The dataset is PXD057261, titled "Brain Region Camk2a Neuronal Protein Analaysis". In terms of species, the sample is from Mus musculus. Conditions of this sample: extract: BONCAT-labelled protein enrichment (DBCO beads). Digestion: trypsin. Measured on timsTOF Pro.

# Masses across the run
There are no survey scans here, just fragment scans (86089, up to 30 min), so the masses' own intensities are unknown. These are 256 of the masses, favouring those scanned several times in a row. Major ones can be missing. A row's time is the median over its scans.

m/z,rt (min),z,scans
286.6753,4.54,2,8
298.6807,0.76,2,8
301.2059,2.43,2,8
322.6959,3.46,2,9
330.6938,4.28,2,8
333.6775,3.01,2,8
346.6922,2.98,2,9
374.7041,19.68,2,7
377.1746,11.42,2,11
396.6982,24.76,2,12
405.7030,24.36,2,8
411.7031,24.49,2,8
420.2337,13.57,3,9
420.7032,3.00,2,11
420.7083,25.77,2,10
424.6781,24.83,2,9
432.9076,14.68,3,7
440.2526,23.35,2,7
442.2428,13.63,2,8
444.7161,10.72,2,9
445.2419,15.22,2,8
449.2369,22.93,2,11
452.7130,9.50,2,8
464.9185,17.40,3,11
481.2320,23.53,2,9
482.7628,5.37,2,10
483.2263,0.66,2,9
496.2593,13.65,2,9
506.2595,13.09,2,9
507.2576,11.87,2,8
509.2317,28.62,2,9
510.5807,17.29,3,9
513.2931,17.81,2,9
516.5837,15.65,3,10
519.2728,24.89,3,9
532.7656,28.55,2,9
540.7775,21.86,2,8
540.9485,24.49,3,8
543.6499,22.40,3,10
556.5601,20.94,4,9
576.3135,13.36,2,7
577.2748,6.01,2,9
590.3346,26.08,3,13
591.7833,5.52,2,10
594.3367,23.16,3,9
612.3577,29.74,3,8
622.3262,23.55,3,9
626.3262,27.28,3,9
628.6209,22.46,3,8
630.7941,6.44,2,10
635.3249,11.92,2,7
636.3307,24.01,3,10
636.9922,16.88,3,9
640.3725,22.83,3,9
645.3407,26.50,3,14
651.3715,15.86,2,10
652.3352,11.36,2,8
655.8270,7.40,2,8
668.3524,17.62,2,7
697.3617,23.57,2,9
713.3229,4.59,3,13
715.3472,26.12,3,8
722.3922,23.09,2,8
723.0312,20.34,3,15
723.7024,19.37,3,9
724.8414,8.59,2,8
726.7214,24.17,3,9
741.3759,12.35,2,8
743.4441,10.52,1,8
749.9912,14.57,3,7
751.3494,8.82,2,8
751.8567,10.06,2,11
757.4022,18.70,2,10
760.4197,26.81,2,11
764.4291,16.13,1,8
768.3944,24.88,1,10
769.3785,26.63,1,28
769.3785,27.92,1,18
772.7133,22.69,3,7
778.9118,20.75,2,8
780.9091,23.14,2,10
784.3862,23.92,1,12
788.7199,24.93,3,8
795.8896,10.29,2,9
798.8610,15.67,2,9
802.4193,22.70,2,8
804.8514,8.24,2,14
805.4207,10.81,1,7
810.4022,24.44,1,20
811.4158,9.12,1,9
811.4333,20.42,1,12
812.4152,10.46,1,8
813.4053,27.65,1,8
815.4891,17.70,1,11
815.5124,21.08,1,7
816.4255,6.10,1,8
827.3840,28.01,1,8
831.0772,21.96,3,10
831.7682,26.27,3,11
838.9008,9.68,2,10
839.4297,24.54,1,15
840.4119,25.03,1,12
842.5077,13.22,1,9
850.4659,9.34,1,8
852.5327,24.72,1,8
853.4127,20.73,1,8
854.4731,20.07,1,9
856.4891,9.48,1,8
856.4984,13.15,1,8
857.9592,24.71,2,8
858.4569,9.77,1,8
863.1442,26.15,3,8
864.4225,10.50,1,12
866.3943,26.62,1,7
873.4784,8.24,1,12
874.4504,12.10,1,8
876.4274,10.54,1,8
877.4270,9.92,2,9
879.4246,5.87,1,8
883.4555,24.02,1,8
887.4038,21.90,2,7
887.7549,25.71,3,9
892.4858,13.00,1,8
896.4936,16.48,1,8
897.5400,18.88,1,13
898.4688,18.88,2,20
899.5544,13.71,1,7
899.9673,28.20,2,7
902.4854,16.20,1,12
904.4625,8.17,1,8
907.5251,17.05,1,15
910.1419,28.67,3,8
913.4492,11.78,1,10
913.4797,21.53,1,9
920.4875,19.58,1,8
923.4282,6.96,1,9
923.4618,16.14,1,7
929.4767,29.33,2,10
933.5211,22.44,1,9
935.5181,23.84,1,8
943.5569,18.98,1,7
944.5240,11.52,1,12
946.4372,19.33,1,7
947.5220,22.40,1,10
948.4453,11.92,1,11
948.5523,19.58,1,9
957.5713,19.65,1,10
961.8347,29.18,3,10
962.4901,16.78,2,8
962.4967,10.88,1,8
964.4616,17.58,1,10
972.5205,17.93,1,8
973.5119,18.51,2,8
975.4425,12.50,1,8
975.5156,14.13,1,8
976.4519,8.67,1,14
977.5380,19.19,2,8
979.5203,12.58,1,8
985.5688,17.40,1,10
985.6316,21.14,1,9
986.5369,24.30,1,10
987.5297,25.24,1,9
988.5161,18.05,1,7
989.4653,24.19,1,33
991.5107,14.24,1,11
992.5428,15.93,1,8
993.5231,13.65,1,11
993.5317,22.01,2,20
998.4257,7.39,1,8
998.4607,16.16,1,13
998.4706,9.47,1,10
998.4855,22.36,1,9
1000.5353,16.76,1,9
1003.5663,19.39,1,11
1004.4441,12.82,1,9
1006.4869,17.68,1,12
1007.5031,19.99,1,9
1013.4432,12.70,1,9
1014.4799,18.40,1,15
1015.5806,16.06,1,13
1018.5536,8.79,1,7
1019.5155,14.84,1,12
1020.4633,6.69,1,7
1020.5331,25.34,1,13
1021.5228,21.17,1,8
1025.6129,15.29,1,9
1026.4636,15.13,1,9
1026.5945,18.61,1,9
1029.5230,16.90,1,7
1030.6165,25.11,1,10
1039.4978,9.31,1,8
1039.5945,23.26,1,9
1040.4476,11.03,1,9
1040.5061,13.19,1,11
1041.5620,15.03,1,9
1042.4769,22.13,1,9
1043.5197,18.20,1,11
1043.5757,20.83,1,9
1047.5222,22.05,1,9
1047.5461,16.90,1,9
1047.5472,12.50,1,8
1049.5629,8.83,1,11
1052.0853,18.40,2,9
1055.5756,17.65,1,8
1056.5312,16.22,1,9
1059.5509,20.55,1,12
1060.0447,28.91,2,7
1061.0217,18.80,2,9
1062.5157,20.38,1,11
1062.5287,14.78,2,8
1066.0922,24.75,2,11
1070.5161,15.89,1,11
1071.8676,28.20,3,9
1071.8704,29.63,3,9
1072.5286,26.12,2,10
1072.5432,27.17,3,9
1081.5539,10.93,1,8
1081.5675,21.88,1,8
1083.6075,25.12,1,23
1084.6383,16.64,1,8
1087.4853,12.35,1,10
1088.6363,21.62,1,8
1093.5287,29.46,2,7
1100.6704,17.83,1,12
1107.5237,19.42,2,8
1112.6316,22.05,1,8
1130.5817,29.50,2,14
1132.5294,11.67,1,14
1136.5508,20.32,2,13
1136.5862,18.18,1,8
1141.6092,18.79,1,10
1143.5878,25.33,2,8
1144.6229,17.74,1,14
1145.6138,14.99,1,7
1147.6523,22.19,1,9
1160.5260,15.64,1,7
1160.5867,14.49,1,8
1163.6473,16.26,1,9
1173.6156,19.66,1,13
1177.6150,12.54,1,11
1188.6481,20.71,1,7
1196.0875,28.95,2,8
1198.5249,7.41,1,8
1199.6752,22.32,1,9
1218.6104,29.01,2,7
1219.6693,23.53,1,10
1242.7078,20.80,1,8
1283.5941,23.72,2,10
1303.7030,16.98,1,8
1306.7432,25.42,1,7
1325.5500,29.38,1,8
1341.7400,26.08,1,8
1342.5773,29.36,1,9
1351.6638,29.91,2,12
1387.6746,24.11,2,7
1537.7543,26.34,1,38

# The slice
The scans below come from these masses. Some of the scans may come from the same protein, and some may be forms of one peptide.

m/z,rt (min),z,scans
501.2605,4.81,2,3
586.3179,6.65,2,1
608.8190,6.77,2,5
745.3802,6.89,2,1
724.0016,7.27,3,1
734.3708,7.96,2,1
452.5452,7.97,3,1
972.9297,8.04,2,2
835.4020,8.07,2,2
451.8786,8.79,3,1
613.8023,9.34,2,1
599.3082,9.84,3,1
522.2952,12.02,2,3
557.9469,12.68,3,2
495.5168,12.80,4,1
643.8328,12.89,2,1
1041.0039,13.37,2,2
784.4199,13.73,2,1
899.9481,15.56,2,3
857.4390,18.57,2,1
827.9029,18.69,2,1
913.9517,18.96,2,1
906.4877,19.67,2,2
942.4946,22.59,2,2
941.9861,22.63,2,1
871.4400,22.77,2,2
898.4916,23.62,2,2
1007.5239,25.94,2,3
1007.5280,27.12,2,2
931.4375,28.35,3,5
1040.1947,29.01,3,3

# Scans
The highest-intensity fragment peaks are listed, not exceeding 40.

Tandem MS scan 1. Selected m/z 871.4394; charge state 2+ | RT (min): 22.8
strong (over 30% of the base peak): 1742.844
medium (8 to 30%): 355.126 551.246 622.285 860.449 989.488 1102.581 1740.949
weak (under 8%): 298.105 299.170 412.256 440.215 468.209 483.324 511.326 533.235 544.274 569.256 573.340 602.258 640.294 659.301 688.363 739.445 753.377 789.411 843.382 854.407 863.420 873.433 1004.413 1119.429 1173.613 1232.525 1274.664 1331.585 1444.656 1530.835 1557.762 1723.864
Assignment: [Formyl]-GPDGLTALEATDNQAIK
Chance of being right: 0.90
Source protein: Myotrophin (Mtpn, P62774)
Peak assignments: y5 at 573.340, y6 at 688.363, y7 at 789.411, y8 at 860.449, y9 at 989.488, y10 at 1102.581, y11 at 1173.613, y12 at 1274.664, b3 at 298.105, b4 at 355.126, b5 at 468.209, b6 at 569.256, b7 at 640.294, b8 at 753.377, b6-H2O at 551.246, b7-H2O at 622.285, a5 at 440.215

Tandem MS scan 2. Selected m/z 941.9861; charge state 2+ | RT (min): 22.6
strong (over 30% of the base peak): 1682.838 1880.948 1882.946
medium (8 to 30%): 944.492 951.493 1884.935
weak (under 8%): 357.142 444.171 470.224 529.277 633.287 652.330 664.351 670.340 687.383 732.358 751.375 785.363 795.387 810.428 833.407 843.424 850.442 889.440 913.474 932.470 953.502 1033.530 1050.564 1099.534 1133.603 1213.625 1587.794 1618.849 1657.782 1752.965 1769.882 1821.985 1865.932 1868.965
Assignment: LSPGSDIYVTVSSM[Oxidation]ALAR
Chance of being right: 0.90
Source protein: Signal-induced proliferation-associated 1-like protein 1 (Sipa1l1, Q8C0T5)
Peak assignments: y6 at 664.351, y7 at 751.375, y8 at 850.442, y9 at 951.493, y10 at 1050.564, y11 at 1213.625, y16 at 1682.838, y17 at 1769.882, b7 at 670.340, b8 at 833.407, b9 at 932.470, b10 at 1033.530, y7-CH4SO at 687.383, y16-CH4SO at 1618.849, b7-H2O at 652.330, int. PGSD at 357.142, int. PGSDI at 470.224, int. PGSDIY at 633.287

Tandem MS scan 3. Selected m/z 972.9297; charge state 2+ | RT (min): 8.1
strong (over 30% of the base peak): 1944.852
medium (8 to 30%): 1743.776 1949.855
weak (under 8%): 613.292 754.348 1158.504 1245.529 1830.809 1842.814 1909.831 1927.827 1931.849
Assignment: NSPSNLSSSSETGSGGGTYR
Chance of being right: 0.90
Source protein: Signal-induced proliferation-associated 1-like protein 1 (Sipa1l1, Q8C0T5)
Peak assignments: y8 at 754.348, y12 at 1158.504, y13 at 1245.529, y18 at 1743.776, y19 at 1830.809, b6 at 613.292, parent at 1944.852

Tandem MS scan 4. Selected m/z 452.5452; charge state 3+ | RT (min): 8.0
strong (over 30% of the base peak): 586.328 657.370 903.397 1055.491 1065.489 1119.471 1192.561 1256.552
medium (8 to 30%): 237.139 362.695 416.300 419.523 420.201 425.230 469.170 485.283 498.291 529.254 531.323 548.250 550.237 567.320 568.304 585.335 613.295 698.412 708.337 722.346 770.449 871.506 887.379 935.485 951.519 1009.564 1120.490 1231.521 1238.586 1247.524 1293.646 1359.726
Assignment: VHTDDFYM[Oxidation]RR
Chance of being right: 0.80
Source protein: Signal-induced proliferation-associated 1-like protein 1 (Sipa1l1, Q8C0T5), if the peptide is right
Peak assignments: y6 at 903.397, y8 at 1119.471, y9 at 1256.552, y9+++ at 419.523, b2 at 237.139, y8-CH4SO at 1055.491

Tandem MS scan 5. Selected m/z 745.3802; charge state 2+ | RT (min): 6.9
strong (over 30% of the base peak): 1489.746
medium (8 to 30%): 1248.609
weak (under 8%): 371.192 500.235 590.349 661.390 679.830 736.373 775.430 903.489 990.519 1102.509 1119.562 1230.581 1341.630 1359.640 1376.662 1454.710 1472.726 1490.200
Assignment: LQEESQNASDKLK
Chance of being right: 0.99
Source protein: Signal-induced proliferation-associated 1-like protein 1 (Sipa1l1, Q8C0T5)
Peak assignments: y5 at 590.349, y6 at 661.390, y7 at 775.430, y8 at 903.489, y9 at 990.519, y10 at 1119.562, y11 at 1248.609, y12 at 1376.662, b3 at 371.192, b4 at 500.235, y12-NH3 at 1359.640, y12-H2O++ at 679.830, parent-H2O++ at 736.373, parent at 1489.746

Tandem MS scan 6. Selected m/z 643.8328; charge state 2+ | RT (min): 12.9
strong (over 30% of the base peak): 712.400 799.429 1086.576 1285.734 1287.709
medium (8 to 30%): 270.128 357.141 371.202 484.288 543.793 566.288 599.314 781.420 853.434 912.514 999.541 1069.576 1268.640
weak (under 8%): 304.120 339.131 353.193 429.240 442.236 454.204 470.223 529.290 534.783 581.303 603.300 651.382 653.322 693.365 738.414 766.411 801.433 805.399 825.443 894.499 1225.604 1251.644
Assignment: AESSLSLDIHSK
Chance of being right: 0.99
Source protein: Signal-induced proliferation-associated 1-like protein 1 (Sipa1l1, Q8C0T5)
Peak assignments: y3 at 371.202, y4 at 484.288, y5 at 599.314, y6 at 712.400, y7 at 799.429, y8 at 912.514, y9 at 999.541, y10 at 1086.576, y10++ at 543.793, y3-H2O at 353.193, y5-H2O at 581.303, y7-H2O at 781.420, y8-H2O at 894.499, y10-H2O++ at 534.783, b4-H2O at 357.141, b5-H2O at 470.223

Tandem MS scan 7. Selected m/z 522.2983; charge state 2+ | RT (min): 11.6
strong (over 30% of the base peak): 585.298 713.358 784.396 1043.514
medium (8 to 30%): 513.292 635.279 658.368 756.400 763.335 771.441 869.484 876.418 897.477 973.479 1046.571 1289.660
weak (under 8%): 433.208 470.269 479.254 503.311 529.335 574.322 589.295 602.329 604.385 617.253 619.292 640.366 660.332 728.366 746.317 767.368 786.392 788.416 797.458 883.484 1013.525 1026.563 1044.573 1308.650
Assignment: RIT[Formyl]ADQALK
Chance of being right: 0.35
Lower-ranked matches: [Formyl]-RITADQALK, 0.25
Source protein: Calcium/calmodulin-dependent protein kinase type II subunit gamma (Camk2g, Q923T9), if the peptide is right
Peak assignments (best match): y5 at 574.322, b4 at 470.269, b5 at 585.298, b6 at 713.358, b7 at 784.396, b8 at 897.477, b7-NH3 at 767.368, a7 at 756.400, a8 at 869.484, parent-H2O++ at 513.292

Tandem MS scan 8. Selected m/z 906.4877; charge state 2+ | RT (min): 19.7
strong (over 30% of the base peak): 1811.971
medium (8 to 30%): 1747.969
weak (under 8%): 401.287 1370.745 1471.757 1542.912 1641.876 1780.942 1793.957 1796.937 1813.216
Assignment: VAVATLSHEQM[Oxidation]IDLLR
Chance of being right: 0.60
Source protein: Signal-induced proliferation-associated 1-like protein 1 (Sipa1l1, Q8C0T5), if the peptide is right
Peak assignments: y3 at 401.287, y12 at 1471.757, y14 at 1641.876, parent at 1811.971

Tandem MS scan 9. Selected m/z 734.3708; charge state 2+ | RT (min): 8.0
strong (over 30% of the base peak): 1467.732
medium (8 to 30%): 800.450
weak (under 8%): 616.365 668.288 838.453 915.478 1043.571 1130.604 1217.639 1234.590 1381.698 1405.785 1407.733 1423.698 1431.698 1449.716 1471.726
Assignment: SYSSKDPSPTLASK
Chance of being right: 0.99
Source protein: Signal-induced proliferation-associated 1-like protein 1 (Sipa1l1, Q8C0T5)
Peak assignments: y6 at 616.365, y8 at 800.450, y9 at 915.478, y10 at 1043.571, y11 at 1130.604, y12 at 1217.639, b6 at 668.288, b12 at 1234.590, parent at 1467.732

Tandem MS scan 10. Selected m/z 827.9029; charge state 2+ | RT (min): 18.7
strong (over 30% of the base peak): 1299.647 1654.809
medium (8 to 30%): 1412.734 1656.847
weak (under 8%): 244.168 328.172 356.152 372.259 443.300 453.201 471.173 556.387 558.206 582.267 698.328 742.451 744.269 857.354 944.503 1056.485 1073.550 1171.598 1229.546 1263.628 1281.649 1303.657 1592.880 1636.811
Assignment: C[Pyro-carbamidomethyl]VLPEEDSGELAKPK
Chance of being right: 0.75
Source protein: Serine-threonine kinase receptor-associated protein (Strap, Q9Z1Z2), if the peptide is right
Peak assignments: y2 at 244.168, y3 at 372.259, y4 at 443.300, y5 at 556.387, y7 at 742.451, y9 at 944.503, y10 at 1073.550, y12 at 1299.647, y13 at 1412.734, b5 at 582.267, y12-H2O at 1281.649, a3 at 328.172, parent at 1654.809, int. PEED at 471.173, int. PEEDS at 558.206

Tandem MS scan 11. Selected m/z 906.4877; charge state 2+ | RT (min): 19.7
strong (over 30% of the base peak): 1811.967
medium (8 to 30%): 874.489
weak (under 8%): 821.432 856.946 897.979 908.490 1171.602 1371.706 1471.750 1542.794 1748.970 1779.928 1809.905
Assignment: VAVATLSHEQM[Oxidation]IDLLR
Chance of being right: 0.90
Source protein: Signal-induced proliferation-associated 1-like protein 1 (Sipa1l1, Q8C0T5)
Peak assignments: y12 at 1471.750, y13 at 1542.794, y14++ at 821.432, y15++ at 856.946, b9 at 908.490, parent-CH4SO++ at 874.489, parent-NH3++ at 897.979, parent at 1811.967

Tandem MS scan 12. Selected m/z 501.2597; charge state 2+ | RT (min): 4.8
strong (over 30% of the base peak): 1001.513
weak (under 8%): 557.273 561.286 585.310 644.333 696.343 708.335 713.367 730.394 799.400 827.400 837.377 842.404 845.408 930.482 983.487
Assignment: AAEQEAARR
Chance of being right: 0.90
Source protein: N-acetylaspartate synthetase (Nat8l, Q3UGX3)
Peak assignments: y6 at 730.394, y8 at 930.482, b8 at 827.400, y5-NH3 at 585.310, y6-NH3 at 713.367, y7-NH3 at 842.404, a8 at 799.400, parent at 1001.513

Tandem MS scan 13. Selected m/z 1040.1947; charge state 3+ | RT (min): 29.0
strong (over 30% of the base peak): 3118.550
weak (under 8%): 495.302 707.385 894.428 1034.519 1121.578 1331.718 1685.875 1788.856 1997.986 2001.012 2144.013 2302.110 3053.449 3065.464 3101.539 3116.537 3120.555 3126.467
Assignment: RQPIPDPGLM[Oxidation]PLPDAASDLDWSNLVDAAK
Chance of being right: 0.90
Source protein: Signal-induced proliferation-associated 1-like protein 1 (Sipa1l1, Q8C0T5)
Peak assignments: y17++ at 894.428, y19 at 1997.986, b4 at 495.302, b6 at 707.385, b10 at 1121.578, b12 at 1331.718, b16 at 1685.875, b19 at 2001.012, b21 at 2302.110, parent-NH3+++ at 1034.519, parent at 3118.550

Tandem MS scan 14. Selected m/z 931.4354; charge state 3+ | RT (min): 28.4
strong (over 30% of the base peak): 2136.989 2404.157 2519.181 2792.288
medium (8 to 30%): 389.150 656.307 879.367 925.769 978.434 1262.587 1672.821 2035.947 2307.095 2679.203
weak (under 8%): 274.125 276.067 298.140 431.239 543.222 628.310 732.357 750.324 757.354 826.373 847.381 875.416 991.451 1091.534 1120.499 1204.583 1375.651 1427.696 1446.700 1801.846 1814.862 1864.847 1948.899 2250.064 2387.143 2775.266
Assignment: IC[Carbamidomethyl]DPGLTSFEPEALGNLVEGM[Oxidation]DFHK
Chance of being right: 0.99
Source protein: Calcium/calmodulin-dependent protein kinase type II subunit gamma (Camk2g, Q923T9)
Peak assignments: y3 at 431.239, y6 at 750.324, y7 at 879.367, y8 at 978.434, y9 at 1091.534, y11 at 1262.587, y12 at 1375.651, y13 at 1446.700, y15 at 1672.821, y16 at 1801.846, y17 at 1948.899, y18 at 2035.947, y19 at 2136.989, y20 at 2250.064, y21 at 2307.095, y22 at 2404.157, y23 at 2519.181, y24 at 2679.203, b2 at 274.125, b3 at 389.150, b5 at 543.222, b6 at 656.307, b7 at 757.354, b9 at 991.451, b10 at 1120.499, b17 at 1814.862, y22-NH3 at 2387.143, b8-H2O at 826.373, a6 at 628.310, parent-NH3+++ at 925.769, parent at 2792.288, int. C[Carbamidomethyl]D at 276.067, int. PEA at 298.140

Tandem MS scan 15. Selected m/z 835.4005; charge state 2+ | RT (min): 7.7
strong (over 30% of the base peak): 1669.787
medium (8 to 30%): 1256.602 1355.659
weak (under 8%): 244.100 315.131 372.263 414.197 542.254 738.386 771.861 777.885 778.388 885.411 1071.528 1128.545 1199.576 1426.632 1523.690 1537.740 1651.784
Assignment: DQAVGAGGEFGGHDKPK
Chance of being right: 0.99
Source protein: Vesicular inhibitory amino acid transporter (Slc32a1, O35633)
Peak assignments: y3 at 372.263, y7 at 738.386, y10 at 1071.528, y11 at 1128.545, y12 at 1199.576, y13 at 1256.602, y14 at 1355.659, y16++ at 777.885, b3 at 315.131, b4 at 414.197, b6 at 542.254, b15 at 1426.632, b16 at 1523.690, y16-NH3 at 1537.740, parent at 1669.787

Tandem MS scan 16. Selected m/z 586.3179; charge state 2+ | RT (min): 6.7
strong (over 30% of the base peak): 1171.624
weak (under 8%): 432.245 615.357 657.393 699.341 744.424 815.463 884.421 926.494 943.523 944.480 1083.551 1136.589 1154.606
Assignment: DLQASPKPTSK
Chance of being right: 0.90
Source protein: Signal-induced proliferation-associated 1-like protein 1 (Sipa1l1, Q8C0T5)
Peak assignments: y4 at 432.245, y6 at 657.393, y7 at 744.424, y8 at 815.463, y9 at 943.523, y9-NH3 at 926.494, parent at 1171.624

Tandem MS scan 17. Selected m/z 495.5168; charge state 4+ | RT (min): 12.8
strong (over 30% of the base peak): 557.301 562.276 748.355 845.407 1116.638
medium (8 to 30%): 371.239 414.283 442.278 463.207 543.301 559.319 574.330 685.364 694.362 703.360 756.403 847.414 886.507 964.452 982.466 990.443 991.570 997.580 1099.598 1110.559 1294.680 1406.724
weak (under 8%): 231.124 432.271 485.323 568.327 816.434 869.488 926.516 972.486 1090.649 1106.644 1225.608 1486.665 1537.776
Assignment: RITADQALKHPWVC[Carbamidomethyl]QR
Chance of being right: 0.99
Source protein: Calcium/calmodulin-dependent protein kinase type II subunit gamma (Camk2g, Q923T9)
Peak assignments: y3 at 463.207, y4 at 562.276, y5 at 748.355, y6 at 845.407, y7 at 982.466, y8 at 1110.559, y10 at 1294.680, y12 at 1537.776, b3 at 371.239, b4 at 442.278, b5 at 557.301, b6 at 685.364, b7 at 756.403, b8 at 869.488, b9 at 997.580, y11-NH3++ at 703.360, b10-H2O at 1116.638, a4 at 414.283

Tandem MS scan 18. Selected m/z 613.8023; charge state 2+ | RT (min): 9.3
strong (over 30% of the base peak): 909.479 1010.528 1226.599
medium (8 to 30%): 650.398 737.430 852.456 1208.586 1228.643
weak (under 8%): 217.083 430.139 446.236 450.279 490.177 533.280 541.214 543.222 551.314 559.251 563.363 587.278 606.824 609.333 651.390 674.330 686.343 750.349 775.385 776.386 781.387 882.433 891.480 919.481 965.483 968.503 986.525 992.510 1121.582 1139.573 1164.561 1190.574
Assignment: SETGDSSIFRK
Chance of being right: 0.99
Source protein: Signal-induced proliferation-associated 1-like protein 1 (Sipa1l1, Q8C0T5)
Peak assignments: y3 at 450.279, y4 at 563.363, y5 at 650.398, y6 at 737.430, y7 at 852.456, y8 at 909.479, y9 at 1010.528, y10 at 1139.573, b2 at 217.083, b5 at 490.177, y8-H2O++ at 446.236, y9-H2O at 992.510, parent at 1226.599

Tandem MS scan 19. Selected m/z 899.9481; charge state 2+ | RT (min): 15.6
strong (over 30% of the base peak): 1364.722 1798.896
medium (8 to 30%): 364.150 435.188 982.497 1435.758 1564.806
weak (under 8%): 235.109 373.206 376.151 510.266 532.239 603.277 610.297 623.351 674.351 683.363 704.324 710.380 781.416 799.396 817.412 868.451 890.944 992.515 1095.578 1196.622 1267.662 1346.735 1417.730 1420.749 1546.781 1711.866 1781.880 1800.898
Assignment: SFEAPATINSASLHPEK
Chance of being right: 0.99
Source protein: Serine-threonine kinase receptor-associated protein (Strap, Q9Z1Z2)
Peak assignments: y3 at 373.206, y4 at 510.266, y5 at 623.351, y6 at 710.380, y7 at 781.416, y8 at 868.451, y9 at 982.497, y10 at 1095.578, y11 at 1196.622, y12 at 1267.662, y13 at 1364.722, y14 at 1435.758, y15 at 1564.806, y16 at 1711.866, b2 at 235.109, b3 at 364.150, b4 at 435.188, b5 at 532.239, b6 at 603.277, b7 at 704.324, b8 at 817.412, y13-NH3++ at 674.351, y14-H2O at 1417.730, y15-H2O at 1546.781, b8-H2O at 799.396, parent-H2O++ at 890.944, parent at 1798.896

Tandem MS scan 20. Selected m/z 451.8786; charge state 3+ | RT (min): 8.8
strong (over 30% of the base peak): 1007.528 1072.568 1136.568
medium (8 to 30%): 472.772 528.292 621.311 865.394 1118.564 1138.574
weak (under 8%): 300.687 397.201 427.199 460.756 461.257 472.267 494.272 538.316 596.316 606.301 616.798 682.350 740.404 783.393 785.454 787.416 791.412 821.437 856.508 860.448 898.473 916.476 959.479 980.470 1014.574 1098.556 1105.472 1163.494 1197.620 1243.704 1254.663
Assignment: GC[Carbamidomethyl]ESVEM[Oxidation]TLRR
Chance of being right: 0.90
Source protein: Signal-induced proliferation-associated 1-like protein 1 (Sipa1l1, Q8C0T5)
Peak assignments: y6 at 821.437, y7++ at 460.756, y8 at 1007.528, y9 at 1136.568, y9-CH4SO at 1072.568, y9-H2O at 1118.564

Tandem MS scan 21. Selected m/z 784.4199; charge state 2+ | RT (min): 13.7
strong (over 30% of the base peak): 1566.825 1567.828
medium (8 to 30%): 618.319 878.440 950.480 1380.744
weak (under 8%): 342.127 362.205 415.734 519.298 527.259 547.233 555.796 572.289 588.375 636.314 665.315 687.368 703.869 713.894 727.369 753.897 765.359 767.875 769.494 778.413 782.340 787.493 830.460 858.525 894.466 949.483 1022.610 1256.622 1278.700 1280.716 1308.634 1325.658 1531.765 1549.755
Assignment: TSTQEYAAKIINTK
Chance of being right: 0.90
Source protein: Calcium/calmodulin-dependent protein kinase type II subunit gamma (Camk2g, Q923T9)
Peak assignments: y3 at 362.205, y5 at 588.375, y7 at 787.493, y8 at 858.525, y11 at 1278.700, b5 at 547.233, y7-H2O at 769.494, parent at 1567.828

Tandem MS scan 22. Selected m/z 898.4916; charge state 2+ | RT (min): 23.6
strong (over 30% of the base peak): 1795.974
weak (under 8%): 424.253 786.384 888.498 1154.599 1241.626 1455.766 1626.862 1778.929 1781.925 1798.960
Assignment: VAVATLSHEQMIDLLR
Chance of being right: 0.90
Source protein: Signal-induced proliferation-associated 1-like protein 1 (Sipa1l1, Q8C0T5)
Peak assignments: y7 at 888.498, y9 at 1154.599, y10 at 1241.626, y12 at 1455.766, b5-H2O at 424.253, parent at 1795.974

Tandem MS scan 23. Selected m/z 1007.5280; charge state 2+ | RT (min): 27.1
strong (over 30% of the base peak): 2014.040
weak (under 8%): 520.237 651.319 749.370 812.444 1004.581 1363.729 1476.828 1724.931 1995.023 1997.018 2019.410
Assignment: MASTFIGNSTAIQELFKR
Chance of being right: 0.40
Lower-ranked matches: MSATFIGNSTAIQELFKR, 0.35; M[Oxidation]AATFIGNSTAIQELFKR, 0.15
Peak assignments (best match): y8 at 1004.581, y12 at 1363.729, y13 at 1476.828, y14++ at 812.444, y15 at 1724.931, b6 at 651.319, parent at 2014.040

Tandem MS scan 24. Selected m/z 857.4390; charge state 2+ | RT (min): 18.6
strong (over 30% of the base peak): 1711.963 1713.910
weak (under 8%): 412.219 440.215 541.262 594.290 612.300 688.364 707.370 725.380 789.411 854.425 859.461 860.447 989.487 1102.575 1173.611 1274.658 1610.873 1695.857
Compared with scan 1, this peptide measures about 28.00 Da lighter. Shared peaks include scan 1's y6, y7, y8, y9, y10, y11 and y12. Moved by the same mass: scan 1's b5 to 440.215, b6 to 541.262, b7 to 612.300, b8 to 725.380.
Assignment: GPDGLTALEATDNQAIK
Chance of being right: 0.90
Source protein: Myotrophin (Mtpn, P62774)
Peak assignments: y6 at 688.364, y7 at 789.411, y8 at 860.447, y9 at 989.487, y10 at 1102.575, y11 at 1173.611, y12 at 1274.658, b5 at 440.215, b6 at 541.262, b7 at 612.300, b8 at 725.380, b9 at 854.425, b7-H2O at 594.290, b8-H2O at 707.370, a5 at 412.219

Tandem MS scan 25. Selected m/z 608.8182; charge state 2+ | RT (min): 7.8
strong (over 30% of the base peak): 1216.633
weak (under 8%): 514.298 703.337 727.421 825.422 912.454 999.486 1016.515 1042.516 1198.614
Assignment: SISSDGRPLER
Chance of being right: 0.90
Source protein: Signal-induced proliferation-associated 1-like protein 1 (Sipa1l1, Q8C0T5)
Peak assignments: y4 at 514.298, y6 at 727.421, y9 at 1016.515, b7 at 703.337, b10 at 1042.516, y7-NH3 at 825.422, y8-NH3 at 912.454, y9-NH3 at 999.486, parent at 1216.633

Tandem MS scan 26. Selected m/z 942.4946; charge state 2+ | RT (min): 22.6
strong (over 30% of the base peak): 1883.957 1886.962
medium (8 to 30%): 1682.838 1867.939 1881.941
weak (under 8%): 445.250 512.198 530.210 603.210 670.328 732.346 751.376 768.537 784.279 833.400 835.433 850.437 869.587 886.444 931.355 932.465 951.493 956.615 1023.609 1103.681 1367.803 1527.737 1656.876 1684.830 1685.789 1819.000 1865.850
Assignment: LSPGSDIYVTVSSM[Oxidation]ALAR isolated at M+1
Chance of being right: 0.85
Source protein: Signal-induced proliferation-associated 1-like protein 1 (Sipa1l1, Q8C0T5)
Peak assignments: y7 at 751.376, y8 at 850.437, y9 at 951.493, y16 at 1682.838, b7 at 670.328, b8 at 833.400, b9 at 932.465

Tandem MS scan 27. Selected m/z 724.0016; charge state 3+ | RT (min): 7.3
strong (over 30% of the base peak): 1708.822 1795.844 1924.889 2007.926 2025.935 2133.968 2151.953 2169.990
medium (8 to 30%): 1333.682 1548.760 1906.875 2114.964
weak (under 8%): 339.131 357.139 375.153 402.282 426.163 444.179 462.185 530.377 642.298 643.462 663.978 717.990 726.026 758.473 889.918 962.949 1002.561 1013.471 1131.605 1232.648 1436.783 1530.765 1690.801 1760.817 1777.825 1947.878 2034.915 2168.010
Assignment: GSTESC[Carbamidomethyl]NTTTEDEDLKVRK
Chance of being right: 0.99
Source protein: Calcium/calmodulin-dependent protein kinase type II subunit gamma (Camk2g, Q923T9)
Peak assignments: y3 at 402.282, y4 at 530.377, y5 at 643.462, y8 at 1002.561, y9 at 1131.605, y10 at 1232.648, y11 at 1333.682, y14 at 1708.822, y15 at 1795.844, y16 at 1924.889, y16++ at 962.949, y16+++ at 642.298, y17 at 2025.935, y17++ at 1013.471, b4 at 375.153, b5 at 462.185, y13-H2O at 1530.765, y14-H2O at 1690.801, y15-H2O at 1777.825, y15-NH3++ at 889.918, y16-H2O at 1906.875, y17-H2O at 2007.926, b4-H2O at 357.139, b5-H2O at 444.179, parent-H2O+++ at 717.990, parent at 2169.990

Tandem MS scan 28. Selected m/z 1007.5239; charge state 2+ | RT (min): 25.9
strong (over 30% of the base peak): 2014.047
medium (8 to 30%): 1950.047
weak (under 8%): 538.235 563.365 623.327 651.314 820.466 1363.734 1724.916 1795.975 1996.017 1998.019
Assignment: MSATFIGNSTAIQELFKR
Chance of being right: 0.55
Lower-ranked matches: M[Oxidation]AATFIGNSTAIQELFKR, 0.25; MASTFIGNSTAIQELFKR, 0.05
Source protein: Tubulin beta-4B chain (Tubb4b, P68372) (or a close relative), if the peptide is right
Peak assignments (best match): y4 at 563.365, y6 at 820.466, y12 at 1363.734, y15 at 1724.916, y16 at 1795.975, b5 at 538.235, b6 at 651.314, parent at 2014.047

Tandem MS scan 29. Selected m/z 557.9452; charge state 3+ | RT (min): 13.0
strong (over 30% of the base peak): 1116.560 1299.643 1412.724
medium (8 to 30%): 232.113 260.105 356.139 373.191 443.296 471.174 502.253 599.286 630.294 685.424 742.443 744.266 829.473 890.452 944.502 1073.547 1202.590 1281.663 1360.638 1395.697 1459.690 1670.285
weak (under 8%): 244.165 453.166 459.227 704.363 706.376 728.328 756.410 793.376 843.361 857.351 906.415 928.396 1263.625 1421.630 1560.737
Assignment: C[Carbamidomethyl]VLPEEDSGELAKPK
Chance of being right: 0.99
Source protein: Serine-threonine kinase receptor-associated protein (Strap, Q9Z1Z2)
Peak assignments: y2 at 244.165, y4 at 443.296, y6 at 685.424, y7 at 742.443, y8 at 829.473, y9 at 944.502, y10 at 1073.547, y11 at 1202.590, y12 at 1299.643, y13 at 1412.724, y14++ at 756.410, b2 at 260.105, b3 at 373.191, b5 at 599.286, b6 at 728.328, b7 at 843.361, y13-NH3 at 1395.697, a2 at 232.113, int. PEED at 471.174

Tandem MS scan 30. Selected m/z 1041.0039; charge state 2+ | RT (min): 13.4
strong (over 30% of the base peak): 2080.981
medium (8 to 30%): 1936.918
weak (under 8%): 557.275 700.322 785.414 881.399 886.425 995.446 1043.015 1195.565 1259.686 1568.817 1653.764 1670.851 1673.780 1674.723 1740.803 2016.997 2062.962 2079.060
Assignment: GSPVSQGSSVSLNSNDSAM[Oxidation]LK
Chance of being right: 0.90
Source protein: Signal-induced proliferation-associated 1-like protein 1 (Sipa1l1, Q8C0T5)
Peak assignments: y8 at 881.399, y9 at 995.446, y11 at 1195.565, y16 at 1653.764, y17 at 1740.803, y19 at 1936.918, b8 at 700.322, b10 at 886.425, parent at 2080.981

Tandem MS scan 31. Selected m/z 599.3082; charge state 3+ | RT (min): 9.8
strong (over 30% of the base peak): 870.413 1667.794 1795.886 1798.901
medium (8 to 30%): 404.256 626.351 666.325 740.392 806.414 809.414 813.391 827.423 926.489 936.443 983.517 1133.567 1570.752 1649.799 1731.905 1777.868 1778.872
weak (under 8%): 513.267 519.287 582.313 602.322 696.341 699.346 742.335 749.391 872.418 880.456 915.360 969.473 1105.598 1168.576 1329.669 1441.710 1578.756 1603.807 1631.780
Assignment: KPEGTINSVGFM[Oxidation]DTRK
Chance of being right: 0.99
Source protein: Signal-induced proliferation-associated 1-like protein 1 (Sipa1l1, Q8C0T5)
Peak assignments: y3 at 404.256, y4 at 519.287, y5 at 666.325, y6 at 813.391, y7 at 870.413, y8 at 969.473, y13 at 1441.710, y14 at 1570.752, y15 at 1667.794, b5 at 513.267, b6 at 626.351, b7 at 740.392, b8 at 827.423, b9 at 926.489, b10 at 983.517, b15 at 1649.799, y5-CH4SO at 602.322, y6-CH4SO at 749.391, y7-CH4SO at 806.414, y15-CH4SO at 1603.807, b8-H2O at 809.414, b15-H2O at 1631.780

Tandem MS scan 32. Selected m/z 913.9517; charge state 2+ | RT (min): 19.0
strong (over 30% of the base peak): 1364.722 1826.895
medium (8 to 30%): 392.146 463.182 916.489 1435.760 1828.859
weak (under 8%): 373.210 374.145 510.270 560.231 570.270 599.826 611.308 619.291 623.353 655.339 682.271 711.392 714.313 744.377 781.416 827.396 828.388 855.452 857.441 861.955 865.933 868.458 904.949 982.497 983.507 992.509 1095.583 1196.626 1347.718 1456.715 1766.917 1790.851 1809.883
Compared with scan 19, the neutral mass is about 28.01 Da heavier. The peaks in common include scan 19's y5, y7, y8, y9, y10, y11, y13 and y14.
Assignment: [Formyl]-SFEAPATINSASLHPEK
Chance of being right: 0.85
Source protein: Serine-threonine kinase receptor-associated protein (Strap, Q9Z1Z2)
Peak assignments: y3 at 373.210, y4 at 510.270, y5 at 623.353, y7 at 781.416, y8 at 868.458, y9 at 982.497, y10 at 1095.583, y11 at 1196.626, y13 at 1364.722, y14 at 1435.760, b3 at 392.146, b4 at 463.182, b5 at 560.231, b7-H2O at 714.313, b8-H2O at 827.396, parent-H2O++ at 904.949, parent at 1826.895

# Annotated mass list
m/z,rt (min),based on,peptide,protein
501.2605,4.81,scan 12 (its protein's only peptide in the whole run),AAEQEAARR,Nat8l (rests on one peptide)
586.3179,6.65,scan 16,DLQASPKPTSK,Sipa1l1
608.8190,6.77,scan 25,SISSDGRPLER,Sipa1l1
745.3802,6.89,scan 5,LQEESQNASDKLK,Sipa1l1
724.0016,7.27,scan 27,GSTESC[Carbamidomethyl]NTTTEDEDLKVRK,Camk2g
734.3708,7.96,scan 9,SYSSKDPSPTLASK,Sipa1l1
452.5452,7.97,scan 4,VHTDDFYM[Oxidation]RR (uncertain),"Sipa1l1, if the peptide is right"
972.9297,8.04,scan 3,NSPSNLSSSSETGSGGGTYR,Sipa1l1
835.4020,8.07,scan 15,DQAVGAGGEFGGHDKPK,Slc32a1
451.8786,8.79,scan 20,GC[Carbamidomethyl]ESVEM[Oxidation]TLRR,Sipa1l1
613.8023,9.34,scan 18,SETGDSSIFRK,Sipa1l1
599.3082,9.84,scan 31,KPEGTINSVGFM[Oxidation]DTRK,Sipa1l1
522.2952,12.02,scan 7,RIT[Formyl]ADQALK (only a guess),"Camk2g, if the peptide is right"
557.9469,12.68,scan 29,C[Carbamidomethyl]VLPEEDSGELAKPK,Strap
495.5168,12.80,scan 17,RITADQALKHPWVC[Carbamidomethyl]QR,Camk2g
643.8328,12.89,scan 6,AESSLSLDIHSK,Sipa1l1
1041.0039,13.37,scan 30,GSPVSQGSSVSLNSNDSAM[Oxidation]LK,Sipa1l1
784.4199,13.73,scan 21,TSTQEYAAKIINTK,Camk2g
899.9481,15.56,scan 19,SFEAPATINSASLHPEK,Strap
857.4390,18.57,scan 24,GPDGLTALEATDNQAIK,Mtpn
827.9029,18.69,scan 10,C[Pyro-carbamidomethyl]VLPEEDSGELAKPK (uncertain),"Strap, if the peptide is right"
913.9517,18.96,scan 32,[Formyl]-SFEAPATINSASLHPEK,Strap
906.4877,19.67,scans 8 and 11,VAVATLSHEQM[Oxidation]IDLLR,Sipa1l1
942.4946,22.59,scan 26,LSPGSDIYVTVSSM[Oxidation]ALAR isolated at M+1,Sipa1l1
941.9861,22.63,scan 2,LSPGSDIYVTVSSM[Oxidation]ALAR,Sipa1l1
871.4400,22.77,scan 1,[Formyl]-GPDGLTALEATDNQAIK,Mtpn
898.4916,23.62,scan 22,VAVATLSHEQMIDLLR,Sipa1l1
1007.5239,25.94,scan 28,MSATFIGNSTAIQELFKR (uncertain),"Tubb4b (or a close relative), if the peptide is right"
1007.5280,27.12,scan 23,MASTFIGNSTAIQELFKR (only a guess),-
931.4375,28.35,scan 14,IC[Carbamidomethyl]DPGLTSFEPEALGNLVEGM[Oxidation]DFHK,Camk2g
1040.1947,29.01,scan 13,RQPIPDPGLM[Oxidation]PLPDAASDLDWSNLVDAAK,Sipa1l1

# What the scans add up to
- Scans 2, 3, 5, 6, 9, 11, 13, 16, 18, 20, 22, 25, 26, 30 and 31: 13 peptides of Signal-induced proliferation-associated 1-like protein 1 (Sipa1l1, Q8C0T5). These scans cover residues 113-133, 288-298, 948-958, 1000-1015, 1114-1124, 1126-1143, 1148-1167, 1367-1378, 1468-1483, 1503-1513, 1638-1666, 1705-1718 and 1757-1769 of its 1782 residues. Scans 4 and 8 may belong here too.
- Scans 14, 17, 21 and 27: 4 peptides of Calcium/calmodulin-dependent protein kinase type II subunit gamma (Camk2g, Q923T9). These scans cover residues 35-48, 260-275, 380-398 and 423-447 of its 529 residues. Scan 7 may belong here too.
- Scans 19, 29 and 32: 2 peptides of Serine-threonine kinase receptor-associated protein (Strap, Q9Z1Z2). These scans cover residues 219-235 and 305-319 of its 350 residues. Scan 10 may belong here too.